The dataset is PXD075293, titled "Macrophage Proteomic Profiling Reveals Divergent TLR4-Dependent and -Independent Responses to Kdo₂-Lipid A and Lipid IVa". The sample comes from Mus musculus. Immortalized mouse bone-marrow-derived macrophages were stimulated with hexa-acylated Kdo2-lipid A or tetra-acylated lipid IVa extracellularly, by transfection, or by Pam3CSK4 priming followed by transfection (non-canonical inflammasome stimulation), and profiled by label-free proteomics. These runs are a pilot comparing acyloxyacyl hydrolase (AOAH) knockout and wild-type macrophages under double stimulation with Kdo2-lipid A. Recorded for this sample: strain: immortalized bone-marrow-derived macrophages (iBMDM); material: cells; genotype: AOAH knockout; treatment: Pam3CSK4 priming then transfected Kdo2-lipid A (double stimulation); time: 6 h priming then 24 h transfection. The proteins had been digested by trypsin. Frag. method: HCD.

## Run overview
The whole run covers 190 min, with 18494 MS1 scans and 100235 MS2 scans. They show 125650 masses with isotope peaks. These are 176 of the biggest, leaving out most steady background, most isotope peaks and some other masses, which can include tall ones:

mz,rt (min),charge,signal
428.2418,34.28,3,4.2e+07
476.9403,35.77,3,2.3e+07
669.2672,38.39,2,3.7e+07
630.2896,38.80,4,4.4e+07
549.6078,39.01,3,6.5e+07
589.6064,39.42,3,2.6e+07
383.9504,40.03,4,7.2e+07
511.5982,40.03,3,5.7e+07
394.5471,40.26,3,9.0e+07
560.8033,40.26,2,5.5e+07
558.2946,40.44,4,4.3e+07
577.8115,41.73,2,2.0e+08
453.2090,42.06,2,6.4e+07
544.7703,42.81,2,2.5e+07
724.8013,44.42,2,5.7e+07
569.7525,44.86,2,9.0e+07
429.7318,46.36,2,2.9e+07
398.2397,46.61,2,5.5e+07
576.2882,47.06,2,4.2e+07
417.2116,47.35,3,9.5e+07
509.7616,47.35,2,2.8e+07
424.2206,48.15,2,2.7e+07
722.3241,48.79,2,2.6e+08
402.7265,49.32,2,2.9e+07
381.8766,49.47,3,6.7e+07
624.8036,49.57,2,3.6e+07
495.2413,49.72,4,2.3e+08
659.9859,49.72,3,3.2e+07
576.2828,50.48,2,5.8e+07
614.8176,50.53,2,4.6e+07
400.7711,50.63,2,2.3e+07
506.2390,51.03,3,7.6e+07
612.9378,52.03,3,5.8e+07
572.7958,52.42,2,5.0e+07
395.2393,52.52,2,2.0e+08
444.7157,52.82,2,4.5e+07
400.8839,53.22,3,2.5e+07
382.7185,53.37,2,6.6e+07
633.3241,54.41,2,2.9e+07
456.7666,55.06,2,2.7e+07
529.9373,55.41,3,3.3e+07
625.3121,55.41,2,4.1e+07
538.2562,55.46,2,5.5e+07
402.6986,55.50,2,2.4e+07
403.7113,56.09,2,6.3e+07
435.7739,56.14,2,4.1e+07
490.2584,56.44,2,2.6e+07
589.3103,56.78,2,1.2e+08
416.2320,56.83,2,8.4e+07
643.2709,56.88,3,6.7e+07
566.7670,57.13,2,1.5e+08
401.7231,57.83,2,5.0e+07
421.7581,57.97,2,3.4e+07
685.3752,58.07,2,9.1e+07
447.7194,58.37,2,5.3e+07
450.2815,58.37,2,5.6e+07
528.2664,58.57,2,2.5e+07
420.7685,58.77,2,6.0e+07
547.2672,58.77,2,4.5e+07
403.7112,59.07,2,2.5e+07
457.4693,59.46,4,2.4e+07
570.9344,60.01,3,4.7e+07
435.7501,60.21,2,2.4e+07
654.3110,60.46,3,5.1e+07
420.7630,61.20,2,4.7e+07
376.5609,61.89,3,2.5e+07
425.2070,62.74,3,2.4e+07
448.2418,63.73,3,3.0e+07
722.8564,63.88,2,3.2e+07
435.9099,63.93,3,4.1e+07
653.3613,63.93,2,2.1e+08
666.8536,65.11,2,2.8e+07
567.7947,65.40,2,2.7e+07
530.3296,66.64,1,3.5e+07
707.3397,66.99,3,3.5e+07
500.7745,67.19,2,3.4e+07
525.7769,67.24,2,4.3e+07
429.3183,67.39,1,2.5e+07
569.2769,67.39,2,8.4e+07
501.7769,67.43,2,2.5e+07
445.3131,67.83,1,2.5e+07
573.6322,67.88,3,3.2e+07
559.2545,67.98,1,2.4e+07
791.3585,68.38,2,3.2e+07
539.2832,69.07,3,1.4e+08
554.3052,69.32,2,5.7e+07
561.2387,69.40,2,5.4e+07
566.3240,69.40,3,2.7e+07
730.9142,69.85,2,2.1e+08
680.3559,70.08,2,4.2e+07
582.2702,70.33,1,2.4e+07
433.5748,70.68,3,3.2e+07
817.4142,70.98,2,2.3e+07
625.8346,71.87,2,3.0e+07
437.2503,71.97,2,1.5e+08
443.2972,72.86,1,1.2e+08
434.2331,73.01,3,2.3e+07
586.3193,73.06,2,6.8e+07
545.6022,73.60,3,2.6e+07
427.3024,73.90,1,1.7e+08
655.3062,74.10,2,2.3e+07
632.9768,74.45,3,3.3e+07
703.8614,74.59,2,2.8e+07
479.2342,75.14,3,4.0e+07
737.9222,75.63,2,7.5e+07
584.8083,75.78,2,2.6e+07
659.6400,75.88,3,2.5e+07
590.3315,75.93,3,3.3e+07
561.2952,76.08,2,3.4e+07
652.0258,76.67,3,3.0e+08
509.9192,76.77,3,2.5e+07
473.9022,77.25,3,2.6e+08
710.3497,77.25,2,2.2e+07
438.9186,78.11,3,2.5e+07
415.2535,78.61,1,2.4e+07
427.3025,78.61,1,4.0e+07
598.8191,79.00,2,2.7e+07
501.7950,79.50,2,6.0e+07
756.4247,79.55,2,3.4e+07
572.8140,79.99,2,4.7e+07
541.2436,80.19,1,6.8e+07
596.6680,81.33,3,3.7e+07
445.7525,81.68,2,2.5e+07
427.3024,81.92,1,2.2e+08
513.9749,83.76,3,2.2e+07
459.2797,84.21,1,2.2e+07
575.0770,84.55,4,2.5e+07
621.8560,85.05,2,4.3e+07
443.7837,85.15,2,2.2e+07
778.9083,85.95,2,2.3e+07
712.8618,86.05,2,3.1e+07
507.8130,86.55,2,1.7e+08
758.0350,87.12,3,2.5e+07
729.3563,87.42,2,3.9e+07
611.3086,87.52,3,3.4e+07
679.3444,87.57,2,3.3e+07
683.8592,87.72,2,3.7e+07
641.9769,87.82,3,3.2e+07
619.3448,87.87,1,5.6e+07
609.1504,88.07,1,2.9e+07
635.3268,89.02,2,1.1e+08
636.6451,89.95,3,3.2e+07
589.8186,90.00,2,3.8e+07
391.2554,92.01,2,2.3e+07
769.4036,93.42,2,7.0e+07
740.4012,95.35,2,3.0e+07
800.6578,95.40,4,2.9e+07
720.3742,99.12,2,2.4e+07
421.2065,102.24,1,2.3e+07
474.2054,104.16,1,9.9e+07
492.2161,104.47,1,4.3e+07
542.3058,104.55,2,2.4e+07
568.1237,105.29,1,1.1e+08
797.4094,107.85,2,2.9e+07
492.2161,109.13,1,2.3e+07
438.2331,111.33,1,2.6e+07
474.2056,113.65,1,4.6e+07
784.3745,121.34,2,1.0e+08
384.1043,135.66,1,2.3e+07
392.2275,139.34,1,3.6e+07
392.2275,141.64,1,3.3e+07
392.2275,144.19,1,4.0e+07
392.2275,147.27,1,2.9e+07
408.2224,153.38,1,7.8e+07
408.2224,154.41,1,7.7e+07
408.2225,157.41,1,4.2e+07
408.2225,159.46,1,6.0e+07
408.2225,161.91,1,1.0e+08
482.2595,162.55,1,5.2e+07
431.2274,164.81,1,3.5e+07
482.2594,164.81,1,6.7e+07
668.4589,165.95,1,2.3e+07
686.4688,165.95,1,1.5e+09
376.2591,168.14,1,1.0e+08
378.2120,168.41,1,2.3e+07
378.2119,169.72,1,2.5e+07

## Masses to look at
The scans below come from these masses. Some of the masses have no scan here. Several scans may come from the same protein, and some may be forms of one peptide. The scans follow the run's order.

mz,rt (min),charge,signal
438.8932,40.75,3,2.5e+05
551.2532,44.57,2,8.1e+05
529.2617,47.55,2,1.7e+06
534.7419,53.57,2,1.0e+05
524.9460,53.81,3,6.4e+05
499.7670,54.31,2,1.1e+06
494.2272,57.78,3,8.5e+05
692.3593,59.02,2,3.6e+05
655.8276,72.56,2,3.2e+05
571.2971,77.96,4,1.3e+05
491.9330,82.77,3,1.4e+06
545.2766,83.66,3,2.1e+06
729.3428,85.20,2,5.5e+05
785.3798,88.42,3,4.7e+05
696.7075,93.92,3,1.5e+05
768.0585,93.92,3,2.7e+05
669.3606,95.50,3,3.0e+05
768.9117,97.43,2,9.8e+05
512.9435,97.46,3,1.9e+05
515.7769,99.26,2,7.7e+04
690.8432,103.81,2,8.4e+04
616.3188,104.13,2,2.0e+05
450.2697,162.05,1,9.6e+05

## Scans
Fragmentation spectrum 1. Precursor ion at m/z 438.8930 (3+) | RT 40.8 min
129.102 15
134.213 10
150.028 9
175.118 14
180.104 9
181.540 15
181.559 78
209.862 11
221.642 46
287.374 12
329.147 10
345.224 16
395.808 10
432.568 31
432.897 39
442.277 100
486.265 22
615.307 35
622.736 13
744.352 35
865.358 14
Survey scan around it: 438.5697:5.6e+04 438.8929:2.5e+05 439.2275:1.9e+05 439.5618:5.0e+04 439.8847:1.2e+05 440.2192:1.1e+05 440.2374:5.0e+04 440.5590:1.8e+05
Fragment assignments:
m/z 175.12: y1+
m/z 345.22: y3+
m/z 442.28: y4+
m/z 221.64: y4++
m/z 486.27: b4+
m/z 615.31: b5+
m/z 744.35: b6+
Sequences that fit:
- TREVEEEPGLR 0.99

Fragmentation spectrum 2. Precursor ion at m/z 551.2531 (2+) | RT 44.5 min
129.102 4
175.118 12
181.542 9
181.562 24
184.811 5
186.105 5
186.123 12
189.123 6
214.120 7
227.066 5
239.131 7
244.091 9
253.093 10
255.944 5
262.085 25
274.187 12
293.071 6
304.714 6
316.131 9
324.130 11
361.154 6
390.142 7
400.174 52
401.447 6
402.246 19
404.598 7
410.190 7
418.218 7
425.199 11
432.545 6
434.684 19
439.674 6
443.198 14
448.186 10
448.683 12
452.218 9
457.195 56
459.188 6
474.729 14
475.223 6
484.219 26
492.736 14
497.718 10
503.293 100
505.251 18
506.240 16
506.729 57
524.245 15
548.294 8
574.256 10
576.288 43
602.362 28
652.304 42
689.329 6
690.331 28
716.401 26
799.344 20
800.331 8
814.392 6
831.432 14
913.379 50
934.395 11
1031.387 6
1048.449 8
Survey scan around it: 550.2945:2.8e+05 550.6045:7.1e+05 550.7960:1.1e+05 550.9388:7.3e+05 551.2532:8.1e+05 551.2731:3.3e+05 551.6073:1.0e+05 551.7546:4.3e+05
Fragment assignments:
m/z 189.12: y2+
m/z 253.09: b2+
m/z 324.13: b3+
m/z 524.25: b5+
m/z 652.30: b6+
m/z 799.34: b7+
m/z 400.17: b7++
m/z 913.38: b8+
m/z 457.20: b8++
m/z 506.73: b9++
m/z 506.24: b5-H2O+
m/z 448.19: b8-H2O++
m/z 448.68: b8-NH3++
m/z 361.15: int. M(ox)NV
m/z 390.14: int. QM(ox)N
Sequences that fit:
- DHASIQM(ox)NVA 0.99

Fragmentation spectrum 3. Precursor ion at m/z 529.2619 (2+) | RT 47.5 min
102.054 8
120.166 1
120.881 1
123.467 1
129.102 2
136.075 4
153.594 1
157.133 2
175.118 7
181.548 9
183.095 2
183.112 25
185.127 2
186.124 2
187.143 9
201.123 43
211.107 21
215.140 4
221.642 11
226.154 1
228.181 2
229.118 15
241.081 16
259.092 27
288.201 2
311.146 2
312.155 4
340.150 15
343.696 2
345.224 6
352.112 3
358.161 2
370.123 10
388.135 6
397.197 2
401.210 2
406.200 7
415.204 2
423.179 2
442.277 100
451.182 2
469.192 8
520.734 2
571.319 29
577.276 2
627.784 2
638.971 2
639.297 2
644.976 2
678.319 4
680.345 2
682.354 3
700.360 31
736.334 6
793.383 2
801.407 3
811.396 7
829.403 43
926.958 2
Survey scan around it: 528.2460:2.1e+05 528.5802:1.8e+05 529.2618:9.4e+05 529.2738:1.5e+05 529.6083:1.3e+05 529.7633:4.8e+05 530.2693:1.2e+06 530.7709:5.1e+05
Relative to scan 1, the neutral mass is about 257.15 Da lighter. Shared peaks include scan 1's y1+, y3+, y4+ and y4++. Moved by the same mass: scan 1's b4+ to 229.12 (b2+ here), b5+ to 358.16 (b3+ here).
Fragment assignments:
m/z 175.12: y1+
m/z 288.20: y2+
m/z 345.22: y3+
m/z 442.28: y4+
m/z 221.64: y4++
m/z 571.32: y5+
m/z 700.36: y6+
m/z 829.40: y7+
m/z 415.20: y7++
m/z 229.12: b2+
m/z 358.16: b3+
m/z 682.35: y6-H2O+
m/z 811.40: y7-H2O+
m/z 406.20: y7-H2O++
m/z 211.11: b2-H2O+
m/z 340.15: b3-H2O+
m/z 469.19: b4-H2O+
m/z 102.05: a1+
m/z 201.12: a2+
m/z 241.08: int. EE-H2O
m/z 259.09: int. EE
m/z 370.12: int. EEE-H2O
m/z 388.14: int. EEE
Sequences that fit:
- EVEEEPGLR 0.99

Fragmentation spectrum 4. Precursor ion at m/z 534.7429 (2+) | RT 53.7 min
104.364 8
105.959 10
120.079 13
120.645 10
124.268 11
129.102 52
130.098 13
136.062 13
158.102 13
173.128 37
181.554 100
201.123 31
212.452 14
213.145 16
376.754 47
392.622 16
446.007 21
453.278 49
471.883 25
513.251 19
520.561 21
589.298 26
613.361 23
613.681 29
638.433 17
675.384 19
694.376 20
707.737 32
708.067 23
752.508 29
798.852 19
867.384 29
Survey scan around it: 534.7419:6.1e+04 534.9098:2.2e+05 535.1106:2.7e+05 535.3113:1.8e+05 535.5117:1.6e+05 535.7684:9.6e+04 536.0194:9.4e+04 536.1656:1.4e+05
Fragment assignments: none
Sequences that fit: none found

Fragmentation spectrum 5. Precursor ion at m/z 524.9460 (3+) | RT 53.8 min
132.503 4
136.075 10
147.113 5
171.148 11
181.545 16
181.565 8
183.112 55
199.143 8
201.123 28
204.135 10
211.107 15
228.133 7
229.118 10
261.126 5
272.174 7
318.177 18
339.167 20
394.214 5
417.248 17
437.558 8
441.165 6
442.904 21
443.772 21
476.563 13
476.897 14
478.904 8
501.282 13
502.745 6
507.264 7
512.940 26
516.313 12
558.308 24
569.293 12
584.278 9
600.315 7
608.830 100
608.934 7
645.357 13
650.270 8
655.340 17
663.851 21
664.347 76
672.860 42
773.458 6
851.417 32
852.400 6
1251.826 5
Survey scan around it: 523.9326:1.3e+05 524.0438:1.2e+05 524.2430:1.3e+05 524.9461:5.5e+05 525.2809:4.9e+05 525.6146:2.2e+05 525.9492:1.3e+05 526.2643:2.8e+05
Fragment assignments: none
Sequences that fit: no confident match

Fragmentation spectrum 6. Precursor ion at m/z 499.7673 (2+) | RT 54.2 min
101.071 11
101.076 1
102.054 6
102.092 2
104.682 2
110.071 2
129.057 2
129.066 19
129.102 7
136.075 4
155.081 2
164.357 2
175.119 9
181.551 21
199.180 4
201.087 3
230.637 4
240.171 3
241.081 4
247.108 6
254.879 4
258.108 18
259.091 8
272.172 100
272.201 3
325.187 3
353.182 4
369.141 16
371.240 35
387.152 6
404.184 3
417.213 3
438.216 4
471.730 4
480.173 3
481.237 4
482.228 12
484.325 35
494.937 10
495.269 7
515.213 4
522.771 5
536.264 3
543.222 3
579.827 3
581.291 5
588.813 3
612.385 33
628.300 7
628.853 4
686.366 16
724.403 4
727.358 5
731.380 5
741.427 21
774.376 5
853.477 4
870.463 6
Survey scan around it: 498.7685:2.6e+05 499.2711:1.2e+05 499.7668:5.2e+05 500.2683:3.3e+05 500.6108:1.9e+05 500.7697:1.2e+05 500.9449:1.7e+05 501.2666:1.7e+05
Fragment assignments:
m/z 175.12: y1+
m/z 272.17: y2+
m/z 612.39: y5+
m/z 741.43: y6+
m/z 870.46: y7+
m/z 258.11: b2+
m/z 387.15: b3+
m/z 727.36: b6+
m/z 724.40: y6-NH3+
m/z 241.08: b2-NH3+
m/z 369.14: b3-H2O+
m/z 101.07: a1+
m/z 259.09: int. EE
m/z 102.05: E immonium
Sequences that fit:
- QEENIIPR 0.98

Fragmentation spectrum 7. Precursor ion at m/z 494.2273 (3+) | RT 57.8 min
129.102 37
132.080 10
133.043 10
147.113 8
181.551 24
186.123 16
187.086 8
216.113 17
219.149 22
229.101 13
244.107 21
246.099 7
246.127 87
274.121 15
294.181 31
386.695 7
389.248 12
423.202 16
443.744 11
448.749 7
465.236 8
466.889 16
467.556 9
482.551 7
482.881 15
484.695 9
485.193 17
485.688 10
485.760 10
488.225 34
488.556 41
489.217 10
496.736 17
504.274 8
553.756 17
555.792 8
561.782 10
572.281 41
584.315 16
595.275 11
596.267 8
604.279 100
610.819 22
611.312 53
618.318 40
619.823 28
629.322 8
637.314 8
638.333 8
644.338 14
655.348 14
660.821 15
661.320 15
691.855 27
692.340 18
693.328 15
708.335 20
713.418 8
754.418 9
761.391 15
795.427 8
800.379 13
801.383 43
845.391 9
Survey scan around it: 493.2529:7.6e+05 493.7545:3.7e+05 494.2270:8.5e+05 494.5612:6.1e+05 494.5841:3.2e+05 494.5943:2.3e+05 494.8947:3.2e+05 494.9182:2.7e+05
Fragment assignments:
m/z 389.25: y3+
m/z 504.27: y4+
m/z 708.34: y6+
m/z 845.39: y7+
m/z 423.20: y7++
m/z 496.74: y8++
m/z 553.76: y9++
m/z 604.28: y10++
m/z 660.82: y11++
m/z 274.12: b2+
m/z 489.22: b4+
m/z 186.12: y3-H2O++
m/z 644.34: y6-CH4SO+
m/z 572.28: y10-CH4SO++
m/z 595.28: y10-H2O++
m/z 133.04: a1+
m/z 246.13: a2+
m/z 488.23: precursor-H2O+++
m/z 488.56: precursor-NH3+++
m/z 661.32: y11++ 13C
Sequences that fit:
- C(cam)LTNFHGM(ox)DLTR 0.95

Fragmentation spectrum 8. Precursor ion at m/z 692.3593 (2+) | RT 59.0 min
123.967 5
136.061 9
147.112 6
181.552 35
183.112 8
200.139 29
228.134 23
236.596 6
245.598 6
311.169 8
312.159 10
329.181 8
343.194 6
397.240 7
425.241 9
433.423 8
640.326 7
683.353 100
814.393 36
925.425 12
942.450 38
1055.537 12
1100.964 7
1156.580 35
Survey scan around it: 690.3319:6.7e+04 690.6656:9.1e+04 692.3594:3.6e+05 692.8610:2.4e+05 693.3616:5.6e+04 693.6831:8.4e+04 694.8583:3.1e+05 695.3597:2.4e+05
Fragment assignments:
m/z 147.11: y1+
m/z 640.33: y6+
m/z 814.39: y8+
m/z 942.45: y9+
m/z 1055.54: y10+
m/z 1156.58: y11+
m/z 228.13: b2+
m/z 329.18: b3+
m/z 925.43: y9-NH3+
m/z 311.17: b3-H2O+
m/z 425.24: b4-NH3+
m/z 200.14: a2+
m/z 683.35: precursor-H2O++
m/z 343.19: int. TIQ
Sequences that fit:
- QVTIQSSGTFSTK 0.99

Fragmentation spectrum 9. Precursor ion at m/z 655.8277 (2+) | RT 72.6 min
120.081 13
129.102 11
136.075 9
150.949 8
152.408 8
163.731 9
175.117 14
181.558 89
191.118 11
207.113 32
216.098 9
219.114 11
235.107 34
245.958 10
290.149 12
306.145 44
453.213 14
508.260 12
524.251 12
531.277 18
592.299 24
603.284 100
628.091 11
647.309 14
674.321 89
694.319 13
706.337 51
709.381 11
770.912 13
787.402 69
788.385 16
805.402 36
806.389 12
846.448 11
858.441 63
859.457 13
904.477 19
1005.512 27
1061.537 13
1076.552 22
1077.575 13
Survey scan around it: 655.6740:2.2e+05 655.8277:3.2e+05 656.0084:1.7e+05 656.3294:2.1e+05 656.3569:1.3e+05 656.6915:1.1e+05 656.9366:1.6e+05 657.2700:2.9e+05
Fragment assignments:
m/z 175.12: y1+
m/z 603.28: y5+
m/z 674.32: y6+
m/z 787.40: y7+
m/z 858.44: y8+
m/z 1005.51: y9+
m/z 1076.55: y10+
m/z 235.11: b2+
m/z 306.15: b3+
m/z 453.21: b4+
m/z 524.25: b5+
m/z 207.11: a2+
m/z 647.31: precursor-NH3++
m/z 191.12: int. AF-CO
m/z 219.11: int. AF
m/z 290.15: int. AFA
m/z 120.08: F immonium
m/z 136.08: Y immonium
Sequences that fit:
- AYAFALAGNQER 0.99

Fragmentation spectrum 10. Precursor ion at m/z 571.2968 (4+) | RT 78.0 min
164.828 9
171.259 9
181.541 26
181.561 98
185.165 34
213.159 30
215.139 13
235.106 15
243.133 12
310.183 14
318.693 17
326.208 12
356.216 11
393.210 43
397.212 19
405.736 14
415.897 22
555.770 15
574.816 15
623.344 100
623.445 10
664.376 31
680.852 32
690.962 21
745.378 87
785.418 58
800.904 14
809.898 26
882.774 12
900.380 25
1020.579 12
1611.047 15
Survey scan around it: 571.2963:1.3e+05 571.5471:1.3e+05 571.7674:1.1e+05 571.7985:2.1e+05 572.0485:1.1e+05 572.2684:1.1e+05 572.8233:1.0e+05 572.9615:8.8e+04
Fragment assignments:
m/z 574.82: y9++
m/z 623.34: y10++
m/z 415.90: y10+++
m/z 680.85: y11++
m/z 745.38: y12++
m/z 809.90: y13++
m/z 213.16: b2+
m/z 664.38: b6+
m/z 397.21: b7++
m/z 185.17: a2+
m/z 215.14: int. LE-CO
m/z 243.13: int. LE
Sequences that fit:
- LVHSNLEEDPEEVRVEFIK 0.90

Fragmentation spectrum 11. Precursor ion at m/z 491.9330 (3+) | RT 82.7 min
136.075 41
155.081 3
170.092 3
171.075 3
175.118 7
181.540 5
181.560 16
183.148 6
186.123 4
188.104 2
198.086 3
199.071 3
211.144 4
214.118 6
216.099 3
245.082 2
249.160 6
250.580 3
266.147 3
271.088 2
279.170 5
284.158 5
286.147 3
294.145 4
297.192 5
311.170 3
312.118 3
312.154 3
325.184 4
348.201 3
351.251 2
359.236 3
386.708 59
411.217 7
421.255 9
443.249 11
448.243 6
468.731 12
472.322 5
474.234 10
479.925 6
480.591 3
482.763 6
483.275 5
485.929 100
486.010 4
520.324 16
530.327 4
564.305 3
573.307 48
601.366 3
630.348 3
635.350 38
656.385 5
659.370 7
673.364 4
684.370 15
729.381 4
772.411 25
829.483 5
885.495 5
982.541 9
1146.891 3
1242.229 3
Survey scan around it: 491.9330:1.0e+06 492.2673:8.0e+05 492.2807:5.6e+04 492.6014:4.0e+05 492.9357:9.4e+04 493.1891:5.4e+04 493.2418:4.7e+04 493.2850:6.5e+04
Fragment assignments:
m/z 175.12: y1+
m/z 421.26: y3+
m/z 520.32: y4+
m/z 635.35: y5+
m/z 772.41: y6+
m/z 386.71: y6++
m/z 885.50: y7+
m/z 443.25: y7++
m/z 982.54: y8+
m/z 573.31: y9++
m/z 673.36: y11++
m/z 216.10: b2+
m/z 564.31: y9-H2O++
m/z 198.09: b2-H2O+
m/z 199.07: b2-NH3+
m/z 311.17: b3-H2O+
m/z 312.15: b3-NH3+
m/z 474.23: b4-H2O+
m/z 684.37: b6-H2O+
m/z 411.22: b7-H2O++
m/z 468.73: b8-H2O++
m/z 188.10: a2+
m/z 485.93: precursor-H2O+++
m/z 183.15: int. PL-CO
m/z 211.14: int. PL
m/z 348.20: int. PLH
m/z 136.08: Y immonium
Sequences that fit:
- QSIYPLHDVFVR 0.99

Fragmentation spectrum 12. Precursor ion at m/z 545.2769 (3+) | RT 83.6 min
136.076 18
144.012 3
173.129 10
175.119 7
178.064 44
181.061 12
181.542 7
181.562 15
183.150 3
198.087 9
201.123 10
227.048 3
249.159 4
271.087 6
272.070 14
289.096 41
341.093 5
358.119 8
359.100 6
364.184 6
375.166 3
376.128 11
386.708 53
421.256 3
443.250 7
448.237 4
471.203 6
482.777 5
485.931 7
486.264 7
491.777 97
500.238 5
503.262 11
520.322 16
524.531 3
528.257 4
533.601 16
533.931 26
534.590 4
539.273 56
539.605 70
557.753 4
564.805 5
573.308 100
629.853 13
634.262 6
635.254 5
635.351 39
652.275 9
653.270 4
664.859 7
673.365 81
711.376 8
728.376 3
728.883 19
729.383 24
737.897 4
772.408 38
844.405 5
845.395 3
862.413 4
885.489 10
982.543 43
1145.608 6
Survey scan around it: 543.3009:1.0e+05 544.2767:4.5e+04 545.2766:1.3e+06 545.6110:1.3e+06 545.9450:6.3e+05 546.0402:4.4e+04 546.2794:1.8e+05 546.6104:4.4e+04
Compared with scan 11, this peptide measures about 160.03 Da heavier. Shared peaks include scan 11's y5+, y6+, y6++, y7+, y7++, y8+, y9++ and y11++. Shifted by that mass: scan 11's b2+ to 376.13 (b3+ here).
Fragment assignments:
m/z 175.12: y1+
m/z 421.26: y3+
m/z 520.32: y4+
m/z 635.35: y5+
m/z 772.41: y6+
m/z 386.71: y6++
m/z 885.49: y7+
m/z 443.25: y7++
m/z 982.54: y8+
m/z 491.78: y8++
m/z 1145.61: y9+
m/z 573.31: y9++
m/z 629.85: y10++
m/z 673.37: y11++
m/z 289.10: b2+
m/z 376.13: b3+
m/z 652.28: b5+
m/z 862.41: b7+
m/z 500.24: b8++
m/z 557.75: b9++
m/z 664.86: y11-NH3++
m/z 728.88: y12-NH3++
m/z 271.09: b2-H2O+
m/z 272.07: b2-NH3+
m/z 358.12: b3-H2O+
m/z 359.10: b3-NH3+
m/z 471.20: b4-H2O+
m/z 634.26: b5-H2O+
m/z 635.25: b5-NH3+
m/z 844.41: b7-H2O+
m/z 539.27: precursor-H2O+++
m/z 539.61: precursor-NH3+++
m/z 173.13: int. SI-CO
m/z 201.12: int. SI
m/z 364.18: int. SIY
m/z 136.08: Y immonium
m/z 729.38: y12-NH3++ 13C
Sequences that fit:
- C(cam)QSIYPLHDVFVR 0.99

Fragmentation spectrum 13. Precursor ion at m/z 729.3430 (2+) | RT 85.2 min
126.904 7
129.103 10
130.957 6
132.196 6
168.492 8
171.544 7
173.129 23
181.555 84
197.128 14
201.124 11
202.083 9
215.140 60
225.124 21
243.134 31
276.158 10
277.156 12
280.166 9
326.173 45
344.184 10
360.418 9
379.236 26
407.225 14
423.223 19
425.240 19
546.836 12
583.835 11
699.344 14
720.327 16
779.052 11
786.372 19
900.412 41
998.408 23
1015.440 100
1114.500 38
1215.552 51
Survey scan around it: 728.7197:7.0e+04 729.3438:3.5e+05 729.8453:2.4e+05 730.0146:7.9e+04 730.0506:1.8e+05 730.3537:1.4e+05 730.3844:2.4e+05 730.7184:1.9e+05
Fragment assignments:
m/z 276.16: y2+
m/z 423.22: y3+
m/z 699.34: y5+
m/z 786.37: y6+
m/z 900.41: y7+
m/z 1015.44: y8+
m/z 1114.50: y9+
m/z 1215.55: y10+
m/z 243.13: b2+
m/z 344.18: b3+
m/z 129.10: y1-H2O+
m/z 998.41: y8-NH3+
m/z 225.12: b2-H2O+
m/z 326.17: b3-H2O+
m/z 425.24: b4-H2O+
m/z 215.14: a2+
m/z 720.33: precursor-H2O++
m/z 173.13: int. TV-CO
m/z 201.12: int. TV
m/z 202.08: int. NS
Sequences that fit:
- ELTVDNSFEFEK 0.99

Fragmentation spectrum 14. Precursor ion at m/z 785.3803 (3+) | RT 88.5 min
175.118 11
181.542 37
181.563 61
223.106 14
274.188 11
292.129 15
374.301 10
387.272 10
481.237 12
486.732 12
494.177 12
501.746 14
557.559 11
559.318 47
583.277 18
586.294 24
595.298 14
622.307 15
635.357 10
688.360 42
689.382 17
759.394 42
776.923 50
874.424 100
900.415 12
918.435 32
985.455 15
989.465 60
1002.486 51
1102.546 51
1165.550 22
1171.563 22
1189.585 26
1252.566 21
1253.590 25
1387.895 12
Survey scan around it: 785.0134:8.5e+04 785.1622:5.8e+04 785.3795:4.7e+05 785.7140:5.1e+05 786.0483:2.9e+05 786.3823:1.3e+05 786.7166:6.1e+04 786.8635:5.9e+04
Fragment assignments:
m/z 175.12: y1+
m/z 274.19: y2+
m/z 387.27: y3+
m/z 559.32: y5+
m/z 688.36: y6+
m/z 759.39: y7+
m/z 874.42: y8+
m/z 1002.49: y9+
m/z 501.75: y9++
m/z 1165.55: y10+
m/z 583.28: y10++
m/z 1252.57: y11+
m/z 918.44: b7+
m/z 989.47: b8+
m/z 1102.55: b9+
m/z 1189.59: b10+
m/z 595.30: b10++
m/z 985.46: y9-NH3+
m/z 900.42: b7-H2O+
m/z 486.73: b8-NH3++
m/z 1171.56: b10-H2O+
m/z 586.29: b10-H2O++
m/z 292.13: int. YQ
Sequences that fit:
- EFQREDIALSYQDAEGDLVR 0.99

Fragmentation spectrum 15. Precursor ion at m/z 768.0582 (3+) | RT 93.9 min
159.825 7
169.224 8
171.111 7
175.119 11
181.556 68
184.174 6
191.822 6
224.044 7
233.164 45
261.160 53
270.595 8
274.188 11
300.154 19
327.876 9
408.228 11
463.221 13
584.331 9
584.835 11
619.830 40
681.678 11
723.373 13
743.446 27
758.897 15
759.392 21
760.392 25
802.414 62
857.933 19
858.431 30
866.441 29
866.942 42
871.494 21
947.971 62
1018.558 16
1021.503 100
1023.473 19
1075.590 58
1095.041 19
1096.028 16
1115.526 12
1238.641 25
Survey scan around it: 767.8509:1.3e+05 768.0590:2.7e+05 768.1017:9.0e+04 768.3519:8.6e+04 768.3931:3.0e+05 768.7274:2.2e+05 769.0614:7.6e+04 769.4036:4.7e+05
Fragment assignments:
m/z 175.12: y1+
m/z 584.33: y10++
m/z 723.37: y12++
m/z 758.90: y13++
m/z 802.41: y14++
m/z 866.44: y15++
m/z 947.97: y16++
m/z 1021.50: y17++
m/z 1095.04: y18++
m/z 261.16: b2+
m/z 408.23: b3+
m/z 857.93: y15-NH3++
m/z 233.16: a2+
m/z 584.84: y10++ 13C
m/z 759.39: y13++ 13C
m/z 858.43: y15-NH3++ 13C
m/z 866.94: y15++ 13C
Sequences that fit:
- IFFYQSAYDAEQVPQALRR 0.99

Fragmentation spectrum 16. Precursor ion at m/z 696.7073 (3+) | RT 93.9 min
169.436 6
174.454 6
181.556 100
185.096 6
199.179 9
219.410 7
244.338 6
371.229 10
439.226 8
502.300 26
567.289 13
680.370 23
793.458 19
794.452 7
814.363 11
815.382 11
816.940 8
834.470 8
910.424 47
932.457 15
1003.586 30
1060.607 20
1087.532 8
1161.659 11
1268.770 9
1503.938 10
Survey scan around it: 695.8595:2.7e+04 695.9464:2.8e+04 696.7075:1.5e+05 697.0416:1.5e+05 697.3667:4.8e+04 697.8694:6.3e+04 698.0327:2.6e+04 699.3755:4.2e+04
Fragment assignments:
m/z 439.23: y3+
m/z 567.29: y4+
m/z 680.37: y5+
m/z 793.46: y6+
m/z 1003.59: y8+
m/z 502.30: y8++
m/z 1060.61: y9+
m/z 1161.66: y10+
m/z 814.36: b8+
m/z 910.42: b9-NH3+
m/z 816.94: b16-NH3++
Sequences that fit:
- DGKNNVADITGPIILQTYR 0.90

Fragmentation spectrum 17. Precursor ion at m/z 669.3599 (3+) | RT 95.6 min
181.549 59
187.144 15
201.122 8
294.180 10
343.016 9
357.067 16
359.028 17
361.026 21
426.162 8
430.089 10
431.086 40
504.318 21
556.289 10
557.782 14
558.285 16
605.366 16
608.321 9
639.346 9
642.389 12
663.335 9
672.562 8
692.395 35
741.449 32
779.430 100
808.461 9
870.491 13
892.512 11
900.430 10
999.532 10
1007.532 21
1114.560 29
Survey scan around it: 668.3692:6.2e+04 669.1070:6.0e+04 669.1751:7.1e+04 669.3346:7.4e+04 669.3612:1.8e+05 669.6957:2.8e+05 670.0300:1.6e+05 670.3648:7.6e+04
Fragment assignments:
m/z 294.18: y2+
m/z 504.32: y4+
m/z 605.37: y5+
m/z 692.40: y6+
m/z 779.43: y7+
m/z 892.51: y8+
m/z 1007.53: y9+
m/z 741.45: b7+
m/z 870.49: b8+
m/z 999.53: b9+
m/z 1114.56: b10+
m/z 557.78: b10++
m/z 187.14: a2+
m/z 201.12: int. LS
m/z 558.29: b10++ 13C
Sequences that fit:
- TIKDIAVEEDLSSTPLFK 0.99

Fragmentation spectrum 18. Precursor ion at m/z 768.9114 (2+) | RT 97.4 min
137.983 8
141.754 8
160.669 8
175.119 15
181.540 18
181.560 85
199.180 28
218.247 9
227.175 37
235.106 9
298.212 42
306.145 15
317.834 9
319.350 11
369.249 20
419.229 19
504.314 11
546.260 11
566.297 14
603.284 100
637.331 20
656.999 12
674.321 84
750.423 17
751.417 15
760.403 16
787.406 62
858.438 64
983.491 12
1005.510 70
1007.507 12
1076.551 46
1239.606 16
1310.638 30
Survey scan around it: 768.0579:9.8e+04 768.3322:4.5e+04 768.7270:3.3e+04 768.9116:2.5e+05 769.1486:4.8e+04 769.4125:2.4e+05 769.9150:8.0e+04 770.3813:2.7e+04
Against scan 9, the neutral mass is about 226.17 Da heavier. Shared peaks include scan 9's y1+, y5+, y6+, y7+, y8+, y9+ and y10+. Moved by the same mass: scan 9's b5+ to 750.42 (b7+ here).
Fragment assignments:
m/z 175.12: y1+
m/z 546.26: y4+
m/z 603.28: y5+
m/z 674.32: y6+
m/z 787.41: y7+
m/z 858.44: y8+
m/z 1005.51: y9+
m/z 1076.55: y10+
m/z 1239.61: y11+
m/z 1310.64: y12+
m/z 227.18: b2+
m/z 298.21: b3+
m/z 750.42: b7+
m/z 199.18: a2+
m/z 760.40: precursor-NH3++
m/z 235.11: int. AY
m/z 306.15: int. AYA
m/z 419.23: int. LAYA
Sequences that fit:
- LLAYAFALAGNQER 0.99

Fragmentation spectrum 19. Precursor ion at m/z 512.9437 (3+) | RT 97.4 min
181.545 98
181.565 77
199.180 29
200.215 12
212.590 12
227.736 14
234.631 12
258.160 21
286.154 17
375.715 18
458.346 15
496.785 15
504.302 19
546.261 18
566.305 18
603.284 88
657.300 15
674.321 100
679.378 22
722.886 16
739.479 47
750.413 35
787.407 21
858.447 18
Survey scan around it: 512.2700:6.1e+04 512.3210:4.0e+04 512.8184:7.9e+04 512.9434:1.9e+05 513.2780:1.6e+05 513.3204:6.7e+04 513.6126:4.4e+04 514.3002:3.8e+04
The same neutral mass as scan 18, in a different charge state and at about the same time. Recurring here: that scan's b7+, y4+, y5+, y6+, y7+ and y8+.
Fragment assignments:
m/z 546.26: y4+
m/z 603.28: y5+
m/z 674.32: y6+
m/z 787.41: y7+
m/z 858.45: y8+
m/z 679.38: b6+
m/z 750.41: b7+
m/z 286.15: y2-H2O+
m/z 657.30: y6-NH3+
m/z 199.18: a2+
Sequences that fit:
- LLAYAFALAGNQER 0.90

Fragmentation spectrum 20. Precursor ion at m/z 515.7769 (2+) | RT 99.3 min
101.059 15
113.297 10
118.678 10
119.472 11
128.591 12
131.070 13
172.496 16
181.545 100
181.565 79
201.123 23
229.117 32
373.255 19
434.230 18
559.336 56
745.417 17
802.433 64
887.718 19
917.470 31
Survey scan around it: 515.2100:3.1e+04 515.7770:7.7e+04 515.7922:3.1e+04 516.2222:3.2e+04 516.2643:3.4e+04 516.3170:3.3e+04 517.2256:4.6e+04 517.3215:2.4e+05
Fragment assignments:
m/z 373.26: y3+
m/z 559.34: y4+
m/z 745.42: y5+
m/z 802.43: y6+
m/z 917.47: y7+
m/z 229.12: b2+
m/z 201.12: a2+
Sequences that fit:
- LDGWWVVR 0.99

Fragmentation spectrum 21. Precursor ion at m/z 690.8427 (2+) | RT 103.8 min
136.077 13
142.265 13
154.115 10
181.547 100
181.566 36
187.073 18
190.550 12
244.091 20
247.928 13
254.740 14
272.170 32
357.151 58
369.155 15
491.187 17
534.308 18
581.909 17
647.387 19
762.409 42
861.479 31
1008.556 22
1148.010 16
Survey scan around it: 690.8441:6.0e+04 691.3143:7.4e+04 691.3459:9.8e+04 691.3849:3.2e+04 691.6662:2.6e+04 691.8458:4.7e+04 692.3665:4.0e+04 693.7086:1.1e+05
Fragment assignments:
m/z 272.17: y2+
m/z 534.31: y4+
m/z 647.39: y5+
m/z 762.41: y6+
m/z 861.48: y7+
m/z 1008.56: y8+
m/z 187.07: b2+
m/z 244.09: b3+
m/z 136.08: Y immonium
Sequences that fit:
- DAGEFVDLYVPR 0.99

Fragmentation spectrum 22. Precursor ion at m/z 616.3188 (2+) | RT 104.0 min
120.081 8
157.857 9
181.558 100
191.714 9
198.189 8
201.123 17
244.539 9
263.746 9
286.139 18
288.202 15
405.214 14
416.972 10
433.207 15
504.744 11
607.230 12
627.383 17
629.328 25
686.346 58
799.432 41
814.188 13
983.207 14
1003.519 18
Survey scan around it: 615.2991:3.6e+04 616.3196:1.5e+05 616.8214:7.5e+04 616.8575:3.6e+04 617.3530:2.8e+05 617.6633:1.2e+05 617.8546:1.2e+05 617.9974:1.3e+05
Fragment assignments:
m/z 288.20: y2+
m/z 629.33: y5+
m/z 686.35: y6+
m/z 799.43: y7+
m/z 1003.52: y9+
m/z 286.14: b3+
m/z 433.21: b4+
m/z 201.12: a2+
m/z 405.21: a4+
m/z 120.08: F immonium
Sequences that fit:
- DLGFLGPEDLR 0.99

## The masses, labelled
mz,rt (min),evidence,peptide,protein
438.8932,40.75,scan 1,TREVEEEPGLR,Hyou1
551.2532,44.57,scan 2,DHASIQM(ox)NVA,Rps21
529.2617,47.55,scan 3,EVEEEPGLR,Hyou1
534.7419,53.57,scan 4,unknown,-
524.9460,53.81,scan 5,unknown,-
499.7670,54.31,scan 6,QEENIIPR,Lrpprc
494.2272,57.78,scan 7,C(cam)LTNFHGM(ox)DLTR,Rps3a
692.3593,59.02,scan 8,QVTIQSSGTFSTK,"A2M of Bos taurus, a contaminant"
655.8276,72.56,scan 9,AYAFALAGNQER,"A2M of Bos taurus, a contaminant"
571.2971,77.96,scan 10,LVHSNLEEDPEEVRVEFIK,Ift22
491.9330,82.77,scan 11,QSIYPLHDVFVR,Rps3a
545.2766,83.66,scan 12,C(cam)QSIYPLHDVFVR,Rps3a
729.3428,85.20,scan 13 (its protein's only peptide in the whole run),ELTVDNSFEFEK,Rsl24d1 (rests on one peptide)
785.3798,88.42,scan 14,EFQREDIALSYQDAEGDLVR,Ncf4
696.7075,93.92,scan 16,DGKNNVADITGPIILQTYR,Ncf1
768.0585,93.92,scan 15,IFFYQSAYDAEQVPQALRR,Ncf4
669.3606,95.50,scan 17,TIKDIAVEEDLSSTPLFK,Ncf4
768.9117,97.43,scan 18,LLAYAFALAGNQER,"A2M of Bos taurus, a contaminant"
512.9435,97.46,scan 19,LLAYAFALAGNQER,"A2M of Bos taurus, a contaminant"
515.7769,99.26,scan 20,LDGWWVVR,Ncf1
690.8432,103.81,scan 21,DAGEFVDLYVPR,Rps21
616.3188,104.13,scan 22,DLGFLGPEDLR,Hyou1
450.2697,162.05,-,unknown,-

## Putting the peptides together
- Scans 1, 3 and 22: 3 peptides of Hypoxia up-regulated protein 1 (Hyou1, Q9JKR6). These scans cover residues 450-460 and 499-509 of its 999 residues.
- Scans 2 and 21: 2 peptides of Small ribosomal subunit protein eS21 (Rps21, Q9CQR2). These scans cover residues 4-15 and 28-37 of its 83 residues.
- Scans 7, 11 and 12: 3 peptides of Small ribosomal subunit protein eS1 (Rps3a, P97351). These scans cover residues 96-107 and 201-213 of its 264 residues.
- Scans 8, 9, 18 and 19: 3 peptides of Alpha-2-macroglobulin (A2M, Q7SIH1, Bos taurus), a common contaminant. These scans cover residues 1186-1199 and 1314-1326 of its 1510 residues.
- Scans 14, 15 and 17: 3 peptides of Neutrophil cytosol factor 4 (Ncf4, P97369). These scans cover residues 131-149, 251-268 and 277-296 of its 339 residues.
- Scans 16 and 20: 2 peptides of Neutrophil cytosol factor 1 (Ncf1, Q09014). These scans cover residues 144-162 and 260-267 of its 390 residues.